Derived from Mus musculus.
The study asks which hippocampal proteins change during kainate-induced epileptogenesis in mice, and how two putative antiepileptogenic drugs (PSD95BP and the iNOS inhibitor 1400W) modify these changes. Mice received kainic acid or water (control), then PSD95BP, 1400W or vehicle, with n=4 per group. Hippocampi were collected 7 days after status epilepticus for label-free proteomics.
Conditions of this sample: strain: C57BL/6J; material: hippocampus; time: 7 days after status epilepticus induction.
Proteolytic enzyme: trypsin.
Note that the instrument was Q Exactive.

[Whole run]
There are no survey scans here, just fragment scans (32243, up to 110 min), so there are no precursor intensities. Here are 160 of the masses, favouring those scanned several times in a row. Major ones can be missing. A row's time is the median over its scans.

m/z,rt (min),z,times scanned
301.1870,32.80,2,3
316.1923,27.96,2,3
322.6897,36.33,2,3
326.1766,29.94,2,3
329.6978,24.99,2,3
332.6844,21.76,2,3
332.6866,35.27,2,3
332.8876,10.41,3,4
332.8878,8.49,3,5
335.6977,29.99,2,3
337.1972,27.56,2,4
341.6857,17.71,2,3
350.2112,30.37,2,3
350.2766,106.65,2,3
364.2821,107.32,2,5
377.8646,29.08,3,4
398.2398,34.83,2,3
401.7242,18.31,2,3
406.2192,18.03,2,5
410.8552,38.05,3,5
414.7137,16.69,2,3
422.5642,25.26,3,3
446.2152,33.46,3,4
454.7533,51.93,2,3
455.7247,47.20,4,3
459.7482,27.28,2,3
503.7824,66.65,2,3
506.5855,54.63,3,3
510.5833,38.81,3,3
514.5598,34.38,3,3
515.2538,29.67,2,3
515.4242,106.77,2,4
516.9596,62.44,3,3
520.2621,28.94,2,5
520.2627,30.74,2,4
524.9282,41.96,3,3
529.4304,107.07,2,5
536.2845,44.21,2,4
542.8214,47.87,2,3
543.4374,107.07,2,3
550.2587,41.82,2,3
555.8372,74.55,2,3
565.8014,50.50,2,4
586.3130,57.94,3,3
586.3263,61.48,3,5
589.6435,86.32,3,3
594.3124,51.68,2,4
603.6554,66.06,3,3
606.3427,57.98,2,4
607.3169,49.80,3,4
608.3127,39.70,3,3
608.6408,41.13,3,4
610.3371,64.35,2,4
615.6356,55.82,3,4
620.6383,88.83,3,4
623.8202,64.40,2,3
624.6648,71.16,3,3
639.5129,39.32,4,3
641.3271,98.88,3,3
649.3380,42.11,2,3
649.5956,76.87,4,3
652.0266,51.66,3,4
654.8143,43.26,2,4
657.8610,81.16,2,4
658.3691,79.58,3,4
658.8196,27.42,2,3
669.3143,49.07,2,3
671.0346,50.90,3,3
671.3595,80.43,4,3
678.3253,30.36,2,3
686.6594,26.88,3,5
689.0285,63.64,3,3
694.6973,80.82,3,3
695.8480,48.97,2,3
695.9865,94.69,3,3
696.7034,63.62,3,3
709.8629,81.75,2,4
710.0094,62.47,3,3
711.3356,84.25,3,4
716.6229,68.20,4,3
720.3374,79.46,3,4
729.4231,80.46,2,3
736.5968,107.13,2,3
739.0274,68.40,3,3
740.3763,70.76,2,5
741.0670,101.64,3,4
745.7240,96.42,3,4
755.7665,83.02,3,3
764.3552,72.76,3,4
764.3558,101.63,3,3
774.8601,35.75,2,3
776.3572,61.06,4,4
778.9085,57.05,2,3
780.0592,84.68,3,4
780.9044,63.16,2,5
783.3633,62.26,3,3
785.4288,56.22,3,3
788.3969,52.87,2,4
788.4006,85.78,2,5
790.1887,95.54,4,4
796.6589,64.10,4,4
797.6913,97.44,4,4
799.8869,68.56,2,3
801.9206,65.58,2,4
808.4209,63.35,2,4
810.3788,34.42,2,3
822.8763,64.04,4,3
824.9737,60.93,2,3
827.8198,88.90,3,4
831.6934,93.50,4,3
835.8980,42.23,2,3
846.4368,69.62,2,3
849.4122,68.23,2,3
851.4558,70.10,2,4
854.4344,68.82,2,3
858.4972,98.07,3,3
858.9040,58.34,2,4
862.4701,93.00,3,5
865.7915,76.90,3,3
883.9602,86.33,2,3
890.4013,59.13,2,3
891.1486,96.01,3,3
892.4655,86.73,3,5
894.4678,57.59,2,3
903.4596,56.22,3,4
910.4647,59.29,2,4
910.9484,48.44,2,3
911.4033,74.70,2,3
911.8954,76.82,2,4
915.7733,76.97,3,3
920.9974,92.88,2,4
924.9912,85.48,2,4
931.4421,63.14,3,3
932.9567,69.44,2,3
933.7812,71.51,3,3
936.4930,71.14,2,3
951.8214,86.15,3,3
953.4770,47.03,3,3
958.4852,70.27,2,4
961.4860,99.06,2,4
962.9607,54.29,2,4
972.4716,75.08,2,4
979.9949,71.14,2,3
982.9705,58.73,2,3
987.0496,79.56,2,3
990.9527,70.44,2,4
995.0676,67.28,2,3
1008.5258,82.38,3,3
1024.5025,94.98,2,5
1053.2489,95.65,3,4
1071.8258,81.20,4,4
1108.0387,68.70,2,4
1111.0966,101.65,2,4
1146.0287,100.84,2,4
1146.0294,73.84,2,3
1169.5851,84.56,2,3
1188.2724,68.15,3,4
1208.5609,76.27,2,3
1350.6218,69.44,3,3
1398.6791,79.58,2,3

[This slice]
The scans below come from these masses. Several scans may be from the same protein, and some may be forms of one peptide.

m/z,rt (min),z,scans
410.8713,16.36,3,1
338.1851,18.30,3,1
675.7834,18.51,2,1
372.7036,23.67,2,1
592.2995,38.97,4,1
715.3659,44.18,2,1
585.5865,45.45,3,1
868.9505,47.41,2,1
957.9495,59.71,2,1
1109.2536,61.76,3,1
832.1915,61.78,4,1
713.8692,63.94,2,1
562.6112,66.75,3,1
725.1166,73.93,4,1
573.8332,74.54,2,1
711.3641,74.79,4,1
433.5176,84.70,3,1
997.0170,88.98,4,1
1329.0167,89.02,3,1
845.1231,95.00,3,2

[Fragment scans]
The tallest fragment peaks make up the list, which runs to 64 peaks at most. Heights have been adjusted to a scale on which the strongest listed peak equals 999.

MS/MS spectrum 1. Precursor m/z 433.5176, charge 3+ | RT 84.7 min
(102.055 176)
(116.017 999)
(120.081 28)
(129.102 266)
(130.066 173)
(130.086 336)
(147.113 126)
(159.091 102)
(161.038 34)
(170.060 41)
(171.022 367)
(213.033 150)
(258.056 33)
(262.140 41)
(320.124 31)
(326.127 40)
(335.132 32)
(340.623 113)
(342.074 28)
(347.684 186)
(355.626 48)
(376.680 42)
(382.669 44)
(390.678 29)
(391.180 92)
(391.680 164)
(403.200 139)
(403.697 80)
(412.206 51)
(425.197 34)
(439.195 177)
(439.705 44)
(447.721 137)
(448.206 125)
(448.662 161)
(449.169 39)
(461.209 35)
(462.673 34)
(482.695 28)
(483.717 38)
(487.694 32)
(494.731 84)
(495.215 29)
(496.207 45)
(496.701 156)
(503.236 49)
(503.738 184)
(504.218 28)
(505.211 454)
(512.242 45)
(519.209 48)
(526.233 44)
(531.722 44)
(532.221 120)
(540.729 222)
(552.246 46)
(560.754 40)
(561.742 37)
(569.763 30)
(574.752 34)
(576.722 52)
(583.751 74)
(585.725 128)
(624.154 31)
Possible sequences:
  C[Carbamidomethyl]DKTVYFAEK plus a calcium ion in place of two protons (+37.947 Da), site not determined (very likely, 90%)
Annotated peaks: 120.081 [imm. F], 129.102 [y1-H2O], 130.086 [y1-NH3], 147.113 [y1], 258.056 [b2-H2O], 439.195 [y7-H2O^2], 448.206 [y7^2], 503.236 [y8-H2O^2], 503.738 [y8-NH3^2], 505.211 [b4], 512.242 [y8^2], 560.754 [y9-H2O^2], 569.763 [y9^2], 576.722 [b9^2]

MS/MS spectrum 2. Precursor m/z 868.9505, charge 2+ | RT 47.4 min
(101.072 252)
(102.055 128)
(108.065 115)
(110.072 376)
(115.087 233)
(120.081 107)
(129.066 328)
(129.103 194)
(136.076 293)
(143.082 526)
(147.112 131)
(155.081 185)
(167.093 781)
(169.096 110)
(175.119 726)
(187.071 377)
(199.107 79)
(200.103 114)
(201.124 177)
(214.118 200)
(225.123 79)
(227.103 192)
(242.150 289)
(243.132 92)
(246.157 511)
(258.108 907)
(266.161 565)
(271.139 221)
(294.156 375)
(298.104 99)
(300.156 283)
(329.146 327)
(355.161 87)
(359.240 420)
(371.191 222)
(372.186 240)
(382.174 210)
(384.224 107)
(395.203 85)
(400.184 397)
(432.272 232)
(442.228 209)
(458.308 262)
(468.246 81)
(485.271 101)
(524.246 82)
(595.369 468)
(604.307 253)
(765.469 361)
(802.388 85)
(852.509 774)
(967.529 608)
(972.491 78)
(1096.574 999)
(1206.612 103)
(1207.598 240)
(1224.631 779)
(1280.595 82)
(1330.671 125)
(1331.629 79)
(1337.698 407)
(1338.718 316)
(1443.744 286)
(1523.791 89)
Possible sequences:
  AAAGELQEDSGLHVLAR (near certain, 99%)
Annotated peaks: 101.072 [imm. Q], 102.055 [imm. E], 110.072 [imm. H], 115.087 [a2], 129.066 [int AG], 143.082 [b2], 175.119 [y1], 187.071 [int GE], 200.103 [int AAG], 214.118 [b3], 225.123 [int EL-H2O], 242.150 [int LQ], 243.132 [int EL], 246.157 [y2], 258.108 [int QE], 271.139 [b4], 300.156 [int GEL], 329.146 [int AAGE], 359.240 [y3], 371.191 [int ELQ], 372.186 [a5], 382.174 [b5-H2O], 395.203 [int SGLH], 400.184 [b5], 458.308 [y4], 595.369 [y5], 604.307 [y11-NH3^2], 765.469 [y7], 852.509 [y8], 967.529 [y9], 1096.574 [y10], 1206.612 [y11-H2O], 1207.598 [y11-NH3], 1224.631 [y11], 1337.698 [y12], 1523.791 [y14]

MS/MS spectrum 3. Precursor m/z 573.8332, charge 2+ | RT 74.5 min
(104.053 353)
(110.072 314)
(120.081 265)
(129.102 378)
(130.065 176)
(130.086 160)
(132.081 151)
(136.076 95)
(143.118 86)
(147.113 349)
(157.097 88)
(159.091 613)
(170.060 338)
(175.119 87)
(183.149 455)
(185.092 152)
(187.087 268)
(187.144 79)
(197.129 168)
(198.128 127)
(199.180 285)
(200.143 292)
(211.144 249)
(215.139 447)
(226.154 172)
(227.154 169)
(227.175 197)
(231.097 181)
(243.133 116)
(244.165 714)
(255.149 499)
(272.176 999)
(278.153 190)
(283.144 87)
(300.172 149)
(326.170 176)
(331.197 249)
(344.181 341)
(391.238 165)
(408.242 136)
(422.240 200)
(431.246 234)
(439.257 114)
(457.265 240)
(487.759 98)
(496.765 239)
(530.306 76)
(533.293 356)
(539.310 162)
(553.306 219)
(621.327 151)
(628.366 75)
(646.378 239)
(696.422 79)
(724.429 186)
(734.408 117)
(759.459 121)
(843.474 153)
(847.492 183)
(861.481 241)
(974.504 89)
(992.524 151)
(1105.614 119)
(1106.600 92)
Possible sequences:
  WIIITELMK (near certain, 99%)
Annotated peaks: 104.053 [imm. M], 129.102 [y1-H2O], 130.086 [y1-NH3], 147.113 [y1], 159.091 [imm. W], 272.176 [a2], 278.153 [y2], 300.172 [b2], 326.170 [int ITE-H2O], 344.181 [int ITE], 391.238 [y3], 457.265 [int IITE], 621.327 [y5], 734.408 [y6], 847.492 [y7]

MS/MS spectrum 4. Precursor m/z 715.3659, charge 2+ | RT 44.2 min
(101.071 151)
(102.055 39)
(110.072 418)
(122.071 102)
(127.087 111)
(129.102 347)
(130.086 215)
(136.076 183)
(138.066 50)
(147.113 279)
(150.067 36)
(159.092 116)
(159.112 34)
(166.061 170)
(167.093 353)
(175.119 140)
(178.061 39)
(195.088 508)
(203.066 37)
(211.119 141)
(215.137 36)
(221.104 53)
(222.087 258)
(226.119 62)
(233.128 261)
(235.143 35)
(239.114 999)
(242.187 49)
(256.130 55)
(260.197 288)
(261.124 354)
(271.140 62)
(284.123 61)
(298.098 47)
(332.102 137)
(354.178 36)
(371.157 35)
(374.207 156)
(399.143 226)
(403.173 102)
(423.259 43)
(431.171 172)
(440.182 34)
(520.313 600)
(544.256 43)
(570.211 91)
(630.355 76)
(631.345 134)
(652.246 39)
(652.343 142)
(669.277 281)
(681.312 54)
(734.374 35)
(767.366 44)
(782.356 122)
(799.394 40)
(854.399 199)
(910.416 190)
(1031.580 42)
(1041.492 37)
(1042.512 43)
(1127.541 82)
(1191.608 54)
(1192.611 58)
Possible sequences:
  THC[Carbamidomethyl]GNVLQPYLK (near certain, 99%)
Annotated peaks: 101.071 [imm. Q], 110.072 [imm. H], 129.102 [y1-H2O], 130.086 [y1-NH3], 136.076 [imm. Y], 147.113 [y1], 211.119 [a2], 221.104 [b2-H2O], 226.119 [int QP], 233.128 [int PY-CO], 239.114 [b2], 242.187 [y2-H2O], 260.197 [y2], 261.124 [int PY], 271.140 [int GNV], 298.098 [int HC[Carbamidomethyl]], 332.102 [int C[Carbamidomethyl]GN], 374.207 [int PYL], 399.143 [b3], 423.259 [y3], 431.171 [int C[Carbamidomethyl]GNV], 520.313 [y4], 570.211 [b5], 631.345 [y5-NH3], 652.246 [b6-NH3], 669.277 [b6], 782.356 [b7], 910.416 [b8], 1031.580 [y9], 1191.608 [y10], 1192.611 [y10 isotope]

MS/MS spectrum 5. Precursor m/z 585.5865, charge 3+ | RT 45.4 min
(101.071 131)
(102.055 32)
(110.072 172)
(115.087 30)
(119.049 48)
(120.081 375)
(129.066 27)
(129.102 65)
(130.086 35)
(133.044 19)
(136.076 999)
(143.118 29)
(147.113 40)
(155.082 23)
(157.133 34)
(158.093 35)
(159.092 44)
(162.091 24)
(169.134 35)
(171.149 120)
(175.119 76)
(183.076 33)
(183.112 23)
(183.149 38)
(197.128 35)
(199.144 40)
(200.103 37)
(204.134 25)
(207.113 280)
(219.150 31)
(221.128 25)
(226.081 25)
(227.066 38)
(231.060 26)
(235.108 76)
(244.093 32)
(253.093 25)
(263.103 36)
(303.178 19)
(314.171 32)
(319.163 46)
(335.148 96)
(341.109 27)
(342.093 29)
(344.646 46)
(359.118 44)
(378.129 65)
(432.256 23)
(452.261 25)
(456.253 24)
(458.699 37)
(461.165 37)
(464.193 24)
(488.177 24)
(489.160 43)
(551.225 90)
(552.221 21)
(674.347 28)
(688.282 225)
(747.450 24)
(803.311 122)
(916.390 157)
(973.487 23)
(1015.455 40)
Possible sequences:
  YAQDDFVLDHSEC[Carbamidomethyl]R (near certain, 99%)
Annotated peaks: 101.071 [imm. Q], 102.055 [imm. E], 110.072 [imm. H], 120.081 [imm. F], 133.044 [imm. C(cam)], 136.076 [imm. Y], 158.093 [y1-NH3], 175.119 [y1], 200.103 [int AQ], 207.113 [a2], 231.060 [int DD], 235.108 [b2], 244.093 [int QD], 253.093 [int DH], 263.103 [int DF], 335.148 [y2], 344.646 [y5^2], 359.118 [int QDD], 378.129 [int DDF], 458.699 [y7^2], 461.165 [b4-NH3], 464.193 [y3], 551.225 [y4], 688.282 [y5], 803.311 [y6], 916.390 [y7], 1015.455 [y8]

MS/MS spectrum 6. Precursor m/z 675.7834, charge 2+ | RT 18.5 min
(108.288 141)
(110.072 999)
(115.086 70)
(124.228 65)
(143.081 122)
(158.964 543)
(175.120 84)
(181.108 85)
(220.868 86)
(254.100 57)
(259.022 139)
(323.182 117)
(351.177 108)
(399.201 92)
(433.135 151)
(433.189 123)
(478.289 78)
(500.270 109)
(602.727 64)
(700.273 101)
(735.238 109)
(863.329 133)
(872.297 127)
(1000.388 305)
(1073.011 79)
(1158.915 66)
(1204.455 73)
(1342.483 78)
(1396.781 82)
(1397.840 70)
Possible sequences:
  AAAHHYGAQC[Carbamidomethyl]DK and a sodium ion in place of a proton (+21.982 Da), position not fixed by the fragments (toss-up, 40%)
Annotated peaks: 110.072 [imm. H], 115.086 [a2], 143.081 [b2], 323.182 [a4], 351.177 [b4], 602.727 [b11^2], 700.273 [y6], 863.329 [y7], 1000.388 [y8], 1204.455 [b11]

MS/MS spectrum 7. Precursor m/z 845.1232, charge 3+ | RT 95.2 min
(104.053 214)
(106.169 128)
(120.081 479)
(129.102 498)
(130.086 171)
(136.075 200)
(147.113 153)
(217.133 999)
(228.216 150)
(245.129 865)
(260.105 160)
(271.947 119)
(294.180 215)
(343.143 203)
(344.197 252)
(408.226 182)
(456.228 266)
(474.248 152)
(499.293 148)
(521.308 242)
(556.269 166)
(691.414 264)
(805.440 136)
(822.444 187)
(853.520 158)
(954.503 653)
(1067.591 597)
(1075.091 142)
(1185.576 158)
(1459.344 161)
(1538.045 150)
Possible sequences:
  KLEQPMNLIPFVETAMGLLNFK (very likely, 90%)
Annotated peaks: 104.053 [imm. M], 120.081 [imm. F], 129.102 [y1-H2O], 130.086 [y1-NH3], 147.113 [y1], 217.133 [int PF-CO], 245.129 [int PF], 260.105 [int AMG], 294.180 [y2], 343.143 [int PMN], 344.197 [int PFV], 408.226 [y3], 456.228 [int PMNL], 499.293 [b4], 521.308 [y4], 691.414 [y6], 805.440 [y7-NH3], 822.444 [y7], 954.503 [b8], 1067.591 [b9]

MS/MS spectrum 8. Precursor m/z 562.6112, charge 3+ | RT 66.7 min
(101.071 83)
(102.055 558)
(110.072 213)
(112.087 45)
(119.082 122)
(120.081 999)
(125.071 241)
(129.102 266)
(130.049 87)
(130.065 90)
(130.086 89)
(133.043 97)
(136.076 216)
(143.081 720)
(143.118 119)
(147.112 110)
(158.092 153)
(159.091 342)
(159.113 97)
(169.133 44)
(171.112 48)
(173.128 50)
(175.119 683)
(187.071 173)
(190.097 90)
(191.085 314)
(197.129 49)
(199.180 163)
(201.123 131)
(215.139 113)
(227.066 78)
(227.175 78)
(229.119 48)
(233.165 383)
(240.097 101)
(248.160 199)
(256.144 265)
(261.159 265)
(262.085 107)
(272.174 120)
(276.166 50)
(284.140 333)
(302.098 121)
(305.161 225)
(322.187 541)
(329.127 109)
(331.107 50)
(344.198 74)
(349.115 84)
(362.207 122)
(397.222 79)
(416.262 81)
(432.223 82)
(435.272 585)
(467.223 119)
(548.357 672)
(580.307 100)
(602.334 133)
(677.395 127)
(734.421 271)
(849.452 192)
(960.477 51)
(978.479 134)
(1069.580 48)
Possible sequences:
  FLTC[Carbamidomethyl]SVEDGELIFR (near certain, 99%)
Annotated peaks: 102.055 [imm. E], 112.087 [imm. R-NH3], 120.081 [imm. F], 133.043 [imm. C(cam)], 158.092 [y1-NH3], 175.119 [y1], 187.071 [int GE], 197.129 [int LT-H2O], 199.180 [int LI-CO], 201.123 [int VE-CO], 215.139 [int LT], 227.175 [int LI], 229.119 [int VE], 233.165 [a2], 261.159 [b2], 262.085 [int TC[Carbamidomethyl]], 302.098 [int EDG], 305.161 [y2-NH3], 322.187 [y2], 331.107 [int TC[Carbamidomethyl]S-H2O], 344.198 [b3-H2O], 349.115 [int TC[Carbamidomethyl]S], 362.207 [b3], 435.272 [y3], 548.357 [y4], 677.395 [y5], 734.421 [y6], 849.452 [y7], 960.477 [y8-H2O], 978.479 [y8]

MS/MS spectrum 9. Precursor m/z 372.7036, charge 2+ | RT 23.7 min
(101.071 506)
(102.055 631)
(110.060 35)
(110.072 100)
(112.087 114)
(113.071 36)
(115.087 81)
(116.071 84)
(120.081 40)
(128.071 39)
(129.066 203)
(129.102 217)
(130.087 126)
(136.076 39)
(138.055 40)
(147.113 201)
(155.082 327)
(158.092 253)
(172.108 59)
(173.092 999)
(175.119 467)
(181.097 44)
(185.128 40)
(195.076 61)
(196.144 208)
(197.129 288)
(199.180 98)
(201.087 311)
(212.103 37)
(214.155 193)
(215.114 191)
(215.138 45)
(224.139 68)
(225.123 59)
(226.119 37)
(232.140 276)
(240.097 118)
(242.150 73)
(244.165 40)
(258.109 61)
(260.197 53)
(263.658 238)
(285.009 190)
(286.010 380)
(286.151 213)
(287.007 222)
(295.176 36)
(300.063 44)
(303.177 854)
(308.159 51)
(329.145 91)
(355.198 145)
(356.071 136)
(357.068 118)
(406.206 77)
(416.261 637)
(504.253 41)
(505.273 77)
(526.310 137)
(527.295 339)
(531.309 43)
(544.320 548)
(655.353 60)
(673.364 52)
Possible sequences:
  AEQIAGR (near certain, 99%)
Annotated peaks: 101.071 [imm. Q], 102.055 [imm. E], 112.087 [imm. R-NH3], 129.066 [int AG], 158.092 [y1-NH3], 173.092 [a2], 175.119 [y1], 185.128 [int IA], 201.087 [b2], 214.155 [int QI-CO], 215.114 [y2-NH3], 232.140 [y2], 240.097 [int EQ-H2O], 242.150 [int QI], 258.109 [int EQ], 286.151 [y3-NH3], 303.177 [y3], 329.145 [b3], 416.261 [y4], 527.295 [y5-NH3], 544.320 [y5], 655.353 [y6-H2O], 673.364 [y6]

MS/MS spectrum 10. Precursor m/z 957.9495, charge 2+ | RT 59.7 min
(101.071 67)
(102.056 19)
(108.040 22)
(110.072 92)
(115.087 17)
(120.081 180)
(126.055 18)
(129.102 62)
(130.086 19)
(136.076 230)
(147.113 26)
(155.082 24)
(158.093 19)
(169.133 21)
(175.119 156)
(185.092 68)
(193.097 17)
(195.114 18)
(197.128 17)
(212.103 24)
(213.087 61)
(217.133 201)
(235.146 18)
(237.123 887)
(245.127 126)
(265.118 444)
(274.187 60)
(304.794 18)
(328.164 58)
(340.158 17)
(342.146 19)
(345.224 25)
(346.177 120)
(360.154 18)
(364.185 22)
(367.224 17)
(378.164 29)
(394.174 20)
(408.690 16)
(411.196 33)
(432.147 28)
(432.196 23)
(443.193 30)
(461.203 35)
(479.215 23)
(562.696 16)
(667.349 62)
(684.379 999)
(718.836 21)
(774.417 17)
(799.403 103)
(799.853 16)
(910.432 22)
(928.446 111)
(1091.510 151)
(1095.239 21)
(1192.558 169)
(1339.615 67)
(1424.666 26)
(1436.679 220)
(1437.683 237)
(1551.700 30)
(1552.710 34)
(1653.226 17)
Possible sequences:
  TYVDPFTYEDPNQAVR (near certain, 99%)
Annotated peaks: 101.071 [imm. Q], 102.056 [imm. E], 120.081 [imm. F], 136.076 [imm. Y], 158.093 [y1-NH3], 175.119 [y1], 185.092 [int DP-CO], 212.103 [int PN], 213.087 [int DP], 217.133 [int PF-CO], 237.123 [a2], 245.127 [int PF], 265.118 [b2], 274.187 [y2], 340.158 [int PNQ], 345.224 [y3], 346.177 [b3-H2O], 360.154 [int DPF], 364.185 [b3], 378.164 [int YVD], 411.196 [int PNQA], 461.203 [b4-H2O], 479.215 [b4], 667.349 [y6-NH3], 684.379 [y6], 718.836 [y12^2], 799.403 [y7], 910.432 [y8-H2O], 928.446 [y8], 1091.510 [y9], 1192.558 [y10], 1339.615 [y11], 1436.679 [y12], 1437.683 [y12 isotope], 1551.700 [y13], 1552.710 [y13 isotope]

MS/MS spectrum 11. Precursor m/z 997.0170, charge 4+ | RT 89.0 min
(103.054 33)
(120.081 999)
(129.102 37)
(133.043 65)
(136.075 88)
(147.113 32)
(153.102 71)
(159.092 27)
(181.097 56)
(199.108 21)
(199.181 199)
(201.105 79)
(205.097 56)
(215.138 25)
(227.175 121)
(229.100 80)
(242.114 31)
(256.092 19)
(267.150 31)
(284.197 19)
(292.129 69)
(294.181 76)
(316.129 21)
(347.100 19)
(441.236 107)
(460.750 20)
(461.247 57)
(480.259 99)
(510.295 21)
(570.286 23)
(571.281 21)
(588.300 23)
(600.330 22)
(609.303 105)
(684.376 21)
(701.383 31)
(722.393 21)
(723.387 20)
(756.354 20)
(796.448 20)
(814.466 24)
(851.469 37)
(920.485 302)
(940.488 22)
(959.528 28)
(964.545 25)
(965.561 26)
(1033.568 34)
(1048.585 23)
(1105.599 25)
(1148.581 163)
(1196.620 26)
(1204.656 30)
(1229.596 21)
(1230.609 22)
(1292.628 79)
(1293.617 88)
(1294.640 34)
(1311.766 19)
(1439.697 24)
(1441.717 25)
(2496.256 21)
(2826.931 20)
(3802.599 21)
Possible sequences:
  ILTSANTLYQVIANRPALLDC[Carbamidomethyl]AFFGSPMPTIEWFK (very likely, 90%)
Annotated peaks: 120.081 [imm. F], 129.102 [y1-H2O], 133.043 [imm. C(cam)], 136.075 [imm. Y], 147.113 [y1], 159.092 [imm. W], 181.097 [int PT-H2O], 199.108 [int PT], 199.181 [a2], 201.105 [int PM-CO], 205.097 [int FG], 215.138 [int LT], 227.175 [b2], 229.100 [int PM], 242.114 [int GSP], 284.197 [int VIA], 292.129 [int YQ], 294.181 [y2], 316.129 [int EW], 347.100 [int DC[Carbamidomethyl]A], 441.236 [int PTIE], 460.750 [y7^2], 480.259 [y3], 510.295 [int PALLD], 600.330 [b6], 609.303 [y4], 701.383 [b7], 722.393 [y5], 796.448 [b8-H2O], 814.466 [b8], 920.485 [y7], 959.528 [b9-H2O], 1105.599 [b10], 1148.581 [y9], 1204.656 [b11], 1292.628 [y11], 1439.697 [y12]

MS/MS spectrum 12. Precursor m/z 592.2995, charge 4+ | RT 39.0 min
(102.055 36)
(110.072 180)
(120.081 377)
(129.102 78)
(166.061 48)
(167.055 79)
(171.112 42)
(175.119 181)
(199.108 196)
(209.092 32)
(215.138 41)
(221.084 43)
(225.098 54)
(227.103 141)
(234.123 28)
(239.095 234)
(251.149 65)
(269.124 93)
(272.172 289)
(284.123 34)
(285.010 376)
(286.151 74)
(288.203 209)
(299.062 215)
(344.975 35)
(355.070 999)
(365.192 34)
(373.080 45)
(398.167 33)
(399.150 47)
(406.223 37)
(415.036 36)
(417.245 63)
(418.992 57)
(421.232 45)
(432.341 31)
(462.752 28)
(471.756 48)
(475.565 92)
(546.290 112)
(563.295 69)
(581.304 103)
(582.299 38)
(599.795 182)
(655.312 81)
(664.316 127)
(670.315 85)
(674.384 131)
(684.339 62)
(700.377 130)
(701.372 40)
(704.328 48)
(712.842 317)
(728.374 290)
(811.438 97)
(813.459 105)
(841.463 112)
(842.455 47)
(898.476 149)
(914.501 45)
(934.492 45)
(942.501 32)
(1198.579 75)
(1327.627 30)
Possible sequences:
  ERPPTFLTPEGNESHKEELR (near certain, 99%)
Annotated peaks: 102.055 [a1], 110.072 [imm. H], 120.081 [imm. F], 171.112 [int PT-CO], 175.119 [y1], 199.108 [int PT], 209.092 [int PE-H2O], 215.138 [int LT], 225.098 [int SH], 227.103 [int PE], 269.124 [b2-NH3], 284.123 [int PEG], 286.151 [b2], 288.203 [y2], 365.192 [b3-H2O], 398.167 [int PEGN], 406.223 [y6^2], 417.245 [y3], 421.232 [b7^2], 462.752 [b8-H2O^2], 471.756 [b8^2], 475.565 [y12^3], 546.290 [y4], 563.295 [b5-H2O], 581.304 [b5], 599.795 [y10^2], 655.312 [y11-H2O^2], 664.316 [y11^2], 674.384 [y5], 700.377 [a6], 704.328 [y12-NH3^2], 712.842 [y12^2], 728.374 [b6], 811.438 [y6], 813.459 [a7], 841.463 [b7], 898.476 [y7], 942.501 [b8], 1198.579 [y10], 1327.627 [y11]

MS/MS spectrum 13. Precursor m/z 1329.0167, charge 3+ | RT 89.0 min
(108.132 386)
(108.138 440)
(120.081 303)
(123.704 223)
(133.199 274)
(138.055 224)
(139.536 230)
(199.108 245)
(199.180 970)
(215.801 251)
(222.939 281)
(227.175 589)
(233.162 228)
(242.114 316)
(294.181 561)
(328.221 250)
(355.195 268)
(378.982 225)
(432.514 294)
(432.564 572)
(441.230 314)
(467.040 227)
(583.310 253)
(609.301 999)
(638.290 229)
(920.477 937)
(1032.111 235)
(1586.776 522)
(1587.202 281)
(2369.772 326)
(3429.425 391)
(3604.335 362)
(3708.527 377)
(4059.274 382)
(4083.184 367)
The same neutral mass as scan 11, at another charge and at about the same time. Recurring here: scan 11's b2, y2, y4 and y7.
Possible sequences:
  ILTSANTLYQVIANRPALLDC[Carbamidomethyl]AFFGSPMPTIEWFK (toss-up, 60%)
Annotated peaks: 120.081 [imm. F], 199.108 [int PT], 199.180 [a2], 227.175 [b2], 242.114 [int GSP], 294.181 [y2], 328.221 [b3], 441.230 [int PTIE], 583.310 [b6-NH3], 609.301 [y4], 920.477 [y7], 1586.776 [y13]

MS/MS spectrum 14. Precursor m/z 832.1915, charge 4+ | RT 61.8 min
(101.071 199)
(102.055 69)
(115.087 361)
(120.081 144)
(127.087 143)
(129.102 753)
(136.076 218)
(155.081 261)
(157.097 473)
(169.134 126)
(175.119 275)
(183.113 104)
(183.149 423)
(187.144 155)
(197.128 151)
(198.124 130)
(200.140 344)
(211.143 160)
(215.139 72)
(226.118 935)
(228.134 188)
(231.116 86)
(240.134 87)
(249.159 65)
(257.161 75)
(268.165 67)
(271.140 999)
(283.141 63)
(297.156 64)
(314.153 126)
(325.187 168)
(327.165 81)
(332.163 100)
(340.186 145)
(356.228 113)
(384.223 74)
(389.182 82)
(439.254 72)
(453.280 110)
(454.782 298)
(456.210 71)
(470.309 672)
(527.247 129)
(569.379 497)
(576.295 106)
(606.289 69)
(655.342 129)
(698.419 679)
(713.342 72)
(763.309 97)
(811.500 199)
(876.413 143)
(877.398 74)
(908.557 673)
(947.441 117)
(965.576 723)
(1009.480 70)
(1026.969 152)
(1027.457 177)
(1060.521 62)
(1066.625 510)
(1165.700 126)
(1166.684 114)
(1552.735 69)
Possible sequences:
  GVNIGGAGSYIYEKPQTEAPQVTGPIEVPVVR (very likely, 90%)
Annotated peaks: 101.071 [imm. Q], 102.055 [imm. E], 127.087 [int GP-CO], 129.102 [a2], 136.076 [imm. Y], 155.081 [int GP], 157.097 [b2], 169.134 [int VP-CO], 175.119 [y1], 183.149 [int PI-CO], 197.128 [int VP], 198.124 [int PQ-CO], 200.140 [int NI-CO], 211.143 [int PI], 226.118 [int PQ], 228.134 [int NI], 257.161 [y2-NH3], 268.165 [int GPI], 271.140 [b3], 297.156 [int APQ], 325.187 [int PQV], 327.165 [int PQT], 340.186 [int PIE], 356.228 [y3-NH3], 384.223 [b4], 439.254 [int PIEV], 453.280 [y4-NH3], 454.782 [y8^2], 456.210 [int PQTE], 470.309 [y4], 527.247 [int SYIY], 569.379 [y5], 698.419 [y6], 811.500 [y7], 876.413 [b10], 908.557 [y8], 965.576 [y9], 1066.625 [y10], 1165.700 [y11]

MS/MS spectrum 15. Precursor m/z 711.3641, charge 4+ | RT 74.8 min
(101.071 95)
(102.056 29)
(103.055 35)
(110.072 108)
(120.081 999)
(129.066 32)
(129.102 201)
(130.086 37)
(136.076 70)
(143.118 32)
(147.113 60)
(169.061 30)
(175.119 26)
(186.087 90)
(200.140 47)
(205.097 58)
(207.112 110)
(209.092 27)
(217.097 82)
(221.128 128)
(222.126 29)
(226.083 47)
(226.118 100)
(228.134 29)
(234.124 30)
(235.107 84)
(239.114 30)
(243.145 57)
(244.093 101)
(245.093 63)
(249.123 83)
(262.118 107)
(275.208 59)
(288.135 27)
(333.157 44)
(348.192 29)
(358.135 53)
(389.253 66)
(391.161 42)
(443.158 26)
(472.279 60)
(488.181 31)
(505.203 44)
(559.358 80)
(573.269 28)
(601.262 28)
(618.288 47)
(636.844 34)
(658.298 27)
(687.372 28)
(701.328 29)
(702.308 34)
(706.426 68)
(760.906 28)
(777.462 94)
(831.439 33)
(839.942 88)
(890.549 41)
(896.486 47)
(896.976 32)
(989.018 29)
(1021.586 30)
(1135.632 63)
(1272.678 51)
Possible sequences:
  FNENITFGQLGTFTHNMLAFGLNKK (near certain, 99%)
Annotated peaks: 101.071 [imm. Q], 102.056 [imm. E], 110.072 [imm. H], 120.081 [imm. F], 129.102 [y1-H2O], 130.086 [y1-NH3], 147.113 [y1], 186.087 [int GQ], 200.140 [int NI-CO], 205.097 [int FG], 221.128 [int TF-CO], 226.083 [int NE-H2O], 228.134 [int NI], 234.124 [a2], 239.114 [int TH], 243.145 [int NK], 244.093 [int NE], 245.093 [b2-NH3], 249.123 [int TF], 262.118 [b2], 275.208 [y2], 333.157 [int FGQ], 358.135 [int NEN], 389.253 [y3], 391.161 [b3], 488.181 [b4-NH3], 505.203 [b4], 559.358 [y5], 601.262 [b5-NH3], 618.288 [b5], 636.844 [y11^2], 687.372 [y12^2], 701.328 [b6-H2O], 702.308 [b6-NH3], 706.426 [y6], 760.906 [y13^2], 777.462 [y7], 839.942 [y15^2], 890.549 [y8], 896.486 [y16^2], 989.018 [y18^2], 1021.586 [y9], 1135.632 [y10], 1272.678 [y11]

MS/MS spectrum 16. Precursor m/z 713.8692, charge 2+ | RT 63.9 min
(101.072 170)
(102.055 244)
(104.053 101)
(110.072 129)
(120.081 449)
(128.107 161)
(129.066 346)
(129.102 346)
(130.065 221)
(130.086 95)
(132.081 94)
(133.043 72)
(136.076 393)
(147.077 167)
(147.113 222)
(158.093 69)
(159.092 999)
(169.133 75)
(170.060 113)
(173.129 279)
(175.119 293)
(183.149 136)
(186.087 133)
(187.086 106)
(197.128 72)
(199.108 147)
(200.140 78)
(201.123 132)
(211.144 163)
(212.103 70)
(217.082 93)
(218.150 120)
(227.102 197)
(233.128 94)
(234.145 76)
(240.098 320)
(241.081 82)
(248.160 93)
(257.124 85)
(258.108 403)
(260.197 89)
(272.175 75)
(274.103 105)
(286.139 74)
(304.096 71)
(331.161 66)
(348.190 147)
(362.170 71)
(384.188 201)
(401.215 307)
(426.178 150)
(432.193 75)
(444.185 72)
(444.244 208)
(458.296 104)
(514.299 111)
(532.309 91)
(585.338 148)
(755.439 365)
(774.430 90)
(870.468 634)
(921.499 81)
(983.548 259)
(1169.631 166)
Possible sequences:
  QELADRAEELPR (very likely, 90%)
Annotated peaks: 101.072 [a1], 102.055 [imm. E], 158.093 [y1-NH3], 175.119 [y1], 240.098 [b2-H2O], 241.081 [b2-NH3], 258.108 [b2], 272.175 [y2], 384.188 [b7-NH3^2], 514.299 [y4], 870.468 [y7], 1169.631 [y10]
Likely also present: EQWLNGLALPER [z=2] - 401.215 [y3], 444.185 [b3], 585.338 [y5], 755.439 [y7]

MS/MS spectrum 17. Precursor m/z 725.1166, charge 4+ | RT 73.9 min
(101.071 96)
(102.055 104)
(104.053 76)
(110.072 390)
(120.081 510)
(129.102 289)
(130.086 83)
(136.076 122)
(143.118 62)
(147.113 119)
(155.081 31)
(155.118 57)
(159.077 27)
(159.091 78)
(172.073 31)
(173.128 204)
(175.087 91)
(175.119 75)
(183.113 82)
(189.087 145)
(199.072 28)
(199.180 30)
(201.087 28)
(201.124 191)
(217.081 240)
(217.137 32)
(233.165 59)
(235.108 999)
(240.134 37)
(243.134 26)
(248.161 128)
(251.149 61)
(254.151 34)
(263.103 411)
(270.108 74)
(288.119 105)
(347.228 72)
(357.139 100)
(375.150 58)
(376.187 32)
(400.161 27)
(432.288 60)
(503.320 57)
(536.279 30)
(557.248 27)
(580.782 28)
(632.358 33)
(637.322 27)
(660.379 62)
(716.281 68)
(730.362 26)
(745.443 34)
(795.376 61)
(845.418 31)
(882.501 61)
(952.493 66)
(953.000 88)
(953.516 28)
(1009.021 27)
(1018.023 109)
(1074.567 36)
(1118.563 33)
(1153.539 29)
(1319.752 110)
Possible sequences:
  DFLSEASIMGQFDHPNIIHLEGVVTK (near certain, 99%)
Annotated peaks: 101.071 [imm. Q], 102.055 [imm. E], 104.053 [imm. M], 110.072 [imm. H], 120.081 [imm. F], 129.102 [y1-H2O], 130.086 [y1-NH3], 147.113 [y1], 159.077 [int AS], 173.128 [int LS-CO], 183.113 [int LS-H2O], 189.087 [int SE-CO], 199.072 [int SE-H2O], 201.087 [int EA], 201.124 [int LS], 217.081 [int SE], 235.108 [a2], 243.134 [int LE], 248.161 [y2], 251.149 [int IH], 263.103 [b2], 270.108 [int SEA-H2O], 288.119 [int SEA], 347.228 [y3], 375.150 [int SEAS], 376.187 [b3], 400.161 [int FDH], 503.320 [y5], 632.358 [y6], 660.379 [y12^2], 745.443 [y7], 882.501 [y8], 952.493 [y17^2], 953.000 [y17^2 isotope], 1009.021 [y18-H2O^2], 1018.023 [y18^2], 1074.567 [y19^2], 1319.752 [y12]

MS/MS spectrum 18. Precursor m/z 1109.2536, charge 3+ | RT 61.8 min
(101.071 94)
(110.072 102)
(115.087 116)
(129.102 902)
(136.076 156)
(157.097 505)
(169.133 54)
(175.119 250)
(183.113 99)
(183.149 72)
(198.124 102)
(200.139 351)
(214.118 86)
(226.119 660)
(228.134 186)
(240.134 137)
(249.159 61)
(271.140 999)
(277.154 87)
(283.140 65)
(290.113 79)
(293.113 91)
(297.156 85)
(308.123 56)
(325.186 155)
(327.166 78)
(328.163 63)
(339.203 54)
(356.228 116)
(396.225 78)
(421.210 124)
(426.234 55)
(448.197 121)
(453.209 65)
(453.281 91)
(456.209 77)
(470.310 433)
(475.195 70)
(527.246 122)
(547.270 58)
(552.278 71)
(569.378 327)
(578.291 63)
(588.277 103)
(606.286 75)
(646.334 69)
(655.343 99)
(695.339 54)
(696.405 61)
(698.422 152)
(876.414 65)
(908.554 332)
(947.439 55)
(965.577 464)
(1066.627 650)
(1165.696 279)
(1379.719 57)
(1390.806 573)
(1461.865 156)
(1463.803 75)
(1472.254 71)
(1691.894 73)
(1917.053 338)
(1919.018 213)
Same neutral mass as scan 14, at another charge and at about the same time. Shared peaks include that scan's y1, y4, y5, y6, y8, y9, y10 and y11.
Possible sequences:
  GVNIGGAGSYIYEKPQTEAPQVTGPIEVPVVR (very likely, 90%)
Annotated peaks: 101.071 [imm. Q], 129.102 [a2], 136.076 [imm. Y], 157.097 [b2], 175.119 [y1], 198.124 [int PQ-CO], 200.139 [int NI-CO], 214.118 [int VN], 226.119 [int PQ], 228.134 [int NI], 249.159 [int YI-CO], 271.140 [b3], 277.154 [int YI], 290.113 [int GSY-H2O], 293.113 [int YE], 297.156 [int APQ], 308.123 [int GSY], 325.186 [int PQV], 327.166 [int PQT], 356.228 [y3-NH3], 396.225 [int APQV], 421.210 [int YEK], 426.234 [int PQVT], 453.281 [y4-NH3], 456.209 [int PQTE], 470.310 [y4], 527.246 [int PQTEA], 552.278 [b7-NH3], 569.378 [y5], 698.422 [y6], 876.414 [b10], 908.554 [y8], 965.577 [y9], 1066.627 [y10], 1165.696 [y11], 1390.806 [y13], 1917.053 [y18]

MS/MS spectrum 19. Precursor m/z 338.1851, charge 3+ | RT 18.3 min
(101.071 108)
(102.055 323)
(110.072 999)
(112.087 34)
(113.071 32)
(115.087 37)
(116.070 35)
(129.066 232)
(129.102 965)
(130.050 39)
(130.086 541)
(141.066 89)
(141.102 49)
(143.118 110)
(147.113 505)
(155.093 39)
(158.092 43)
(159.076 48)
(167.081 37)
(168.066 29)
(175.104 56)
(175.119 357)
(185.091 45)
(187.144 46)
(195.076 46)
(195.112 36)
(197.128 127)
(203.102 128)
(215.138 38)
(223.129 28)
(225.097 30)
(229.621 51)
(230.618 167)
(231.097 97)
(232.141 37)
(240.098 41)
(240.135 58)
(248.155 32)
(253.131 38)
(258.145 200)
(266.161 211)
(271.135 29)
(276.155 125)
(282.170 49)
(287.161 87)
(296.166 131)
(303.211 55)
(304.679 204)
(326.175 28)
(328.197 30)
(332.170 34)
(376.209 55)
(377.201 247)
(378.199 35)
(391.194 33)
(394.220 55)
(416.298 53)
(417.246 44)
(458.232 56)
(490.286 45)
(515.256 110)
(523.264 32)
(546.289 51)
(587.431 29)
Possible sequences:
  HKQELTEK (near certain, 99%)
Annotated peaks: 101.071 [imm. Q], 102.055 [imm. E], 110.072 [imm. H], 129.102 [y1-H2O], 130.086 [y1-NH3], 147.113 [y1], 253.131 [b4-H2O^2], 258.145 [y2-H2O], 266.161 [b2], 276.155 [y2], 376.209 [b3-H2O], 377.201 [y3], 394.220 [b3], 490.286 [y4], 523.264 [b4]

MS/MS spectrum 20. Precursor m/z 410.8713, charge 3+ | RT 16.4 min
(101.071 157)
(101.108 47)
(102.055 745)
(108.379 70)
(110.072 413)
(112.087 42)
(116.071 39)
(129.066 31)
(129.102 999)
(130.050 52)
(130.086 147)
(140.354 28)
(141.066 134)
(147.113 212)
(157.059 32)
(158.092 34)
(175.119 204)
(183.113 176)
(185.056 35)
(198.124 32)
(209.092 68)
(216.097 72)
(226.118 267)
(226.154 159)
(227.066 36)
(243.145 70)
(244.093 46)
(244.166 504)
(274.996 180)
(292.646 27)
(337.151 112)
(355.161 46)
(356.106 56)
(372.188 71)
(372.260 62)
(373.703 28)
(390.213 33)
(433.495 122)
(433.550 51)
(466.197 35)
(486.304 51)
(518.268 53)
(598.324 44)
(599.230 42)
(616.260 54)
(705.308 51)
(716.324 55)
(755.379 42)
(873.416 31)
Possible sequences:
  KNEEDENKPK (near certain, 99%)
Annotated peaks: 101.108 [a1], 102.055 [imm. E], 129.102 [y1-H2O], 130.086 [y1-NH3], 147.113 [y1], 226.118 [b2-NH3], 226.154 [y2-H2O], 243.145 [b2], 244.166 [y2], 355.161 [b3-NH3], 372.188 [b3], 372.260 [y3], 486.304 [y4], 598.324 [y5-NH3], 599.230 [b5-NH3], 616.260 [b5]

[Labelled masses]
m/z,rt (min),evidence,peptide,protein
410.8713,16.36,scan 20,KNEEDENKPK,Kiaa0513
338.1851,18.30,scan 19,HKQELTEK,Rock2
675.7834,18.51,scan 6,"AAAHHYGAQC[Carbamidomethyl]DK plus a sodium ion in place of a proton (+21.982 Da), site not determined (only a guess)","Ndufa8, if the peptide is right"
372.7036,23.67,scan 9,AEQIAGR,Phyhip
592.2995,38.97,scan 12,ERPPTFLTPEGNESHKEELR,Nrcam
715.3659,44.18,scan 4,THC[Carbamidomethyl]GNVLQPYLK,Phyhip
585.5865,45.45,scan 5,YAQDDFVLDHSEC[Carbamidomethyl]R,Dclk2
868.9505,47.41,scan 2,AAAGELQEDSGLHVLAR,a variant or close relative of Efhd2
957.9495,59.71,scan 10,TYVDPFTYEDPNQAVR,Epha4
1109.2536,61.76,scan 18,GVNIGGAGSYIYEKPQTEAPQVTGPIEVPVVR,Crip2
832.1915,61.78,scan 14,GVNIGGAGSYIYEKPQTEAPQVTGPIEVPVVR,Crip2
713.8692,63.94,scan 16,QELADRAEELPR,Sptbn4
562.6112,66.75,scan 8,FLTC[Carbamidomethyl]SVEDGELIFR,Phyhip
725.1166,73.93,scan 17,DFLSEASIMGQFDHPNIIHLEGVVTK,Epha4
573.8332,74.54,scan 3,WIIITELMK,mt-Nd2
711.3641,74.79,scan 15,FNENITFGQLGTFTHNMLAFGLNKK,Kiaa0513
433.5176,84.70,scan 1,"C[Carbamidomethyl]DKTVYFAEK and a calcium ion in place of two protons (+37.947 Da), position not fixed by the fragments",Crip2
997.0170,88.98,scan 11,ILTSANTLYQVIANRPALLDC[Carbamidomethyl]AFFGSPMPTIEWFK,Nrcam
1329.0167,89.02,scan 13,ILTSANTLYQVIANRPALLDC[Carbamidomethyl]AFFGSPMPTIEWFK (uncertain),"Nrcam, if the peptide is right"
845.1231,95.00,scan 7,KLEQPMNLIPFVETAMGLLNFK,Clybl

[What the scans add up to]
- Scans 1, 14 and 18: 2 peptides of Cysteine-rich protein 2 (Crip2, Q9DCT8). These scans cover residues 8-17 and 66-97 of its 208 residues.
- Scans 4, 8 and 9: 3 peptides of Phytanoyl-CoA hydroxylase-interacting protein (Phyhip, Q8K0S0). These scans cover residues 127-133, 154-165 and 264-277 of its 330 residues.
- Scans 10 and 17: 2 peptides of Ephrin type-A receptor 4 (Epha4, Q03137). These scans cover residues 595-610 and 666-691 of its 986 residues.
- Scans 11 and 12: 2 peptides of Neuronal cell adhesion molecule (Nrcam, Q810U4). These scans cover residues 259-278 and 450-484 of its 1256 residues. Scan 13 may belong here too.
- Scans 15 and 20: 2 peptides of Uncharacterized protein KIAA0513 (Kiaa0513, Q8R0A7). These scans cover residues 255-264 and 350-374 of its 407 residues.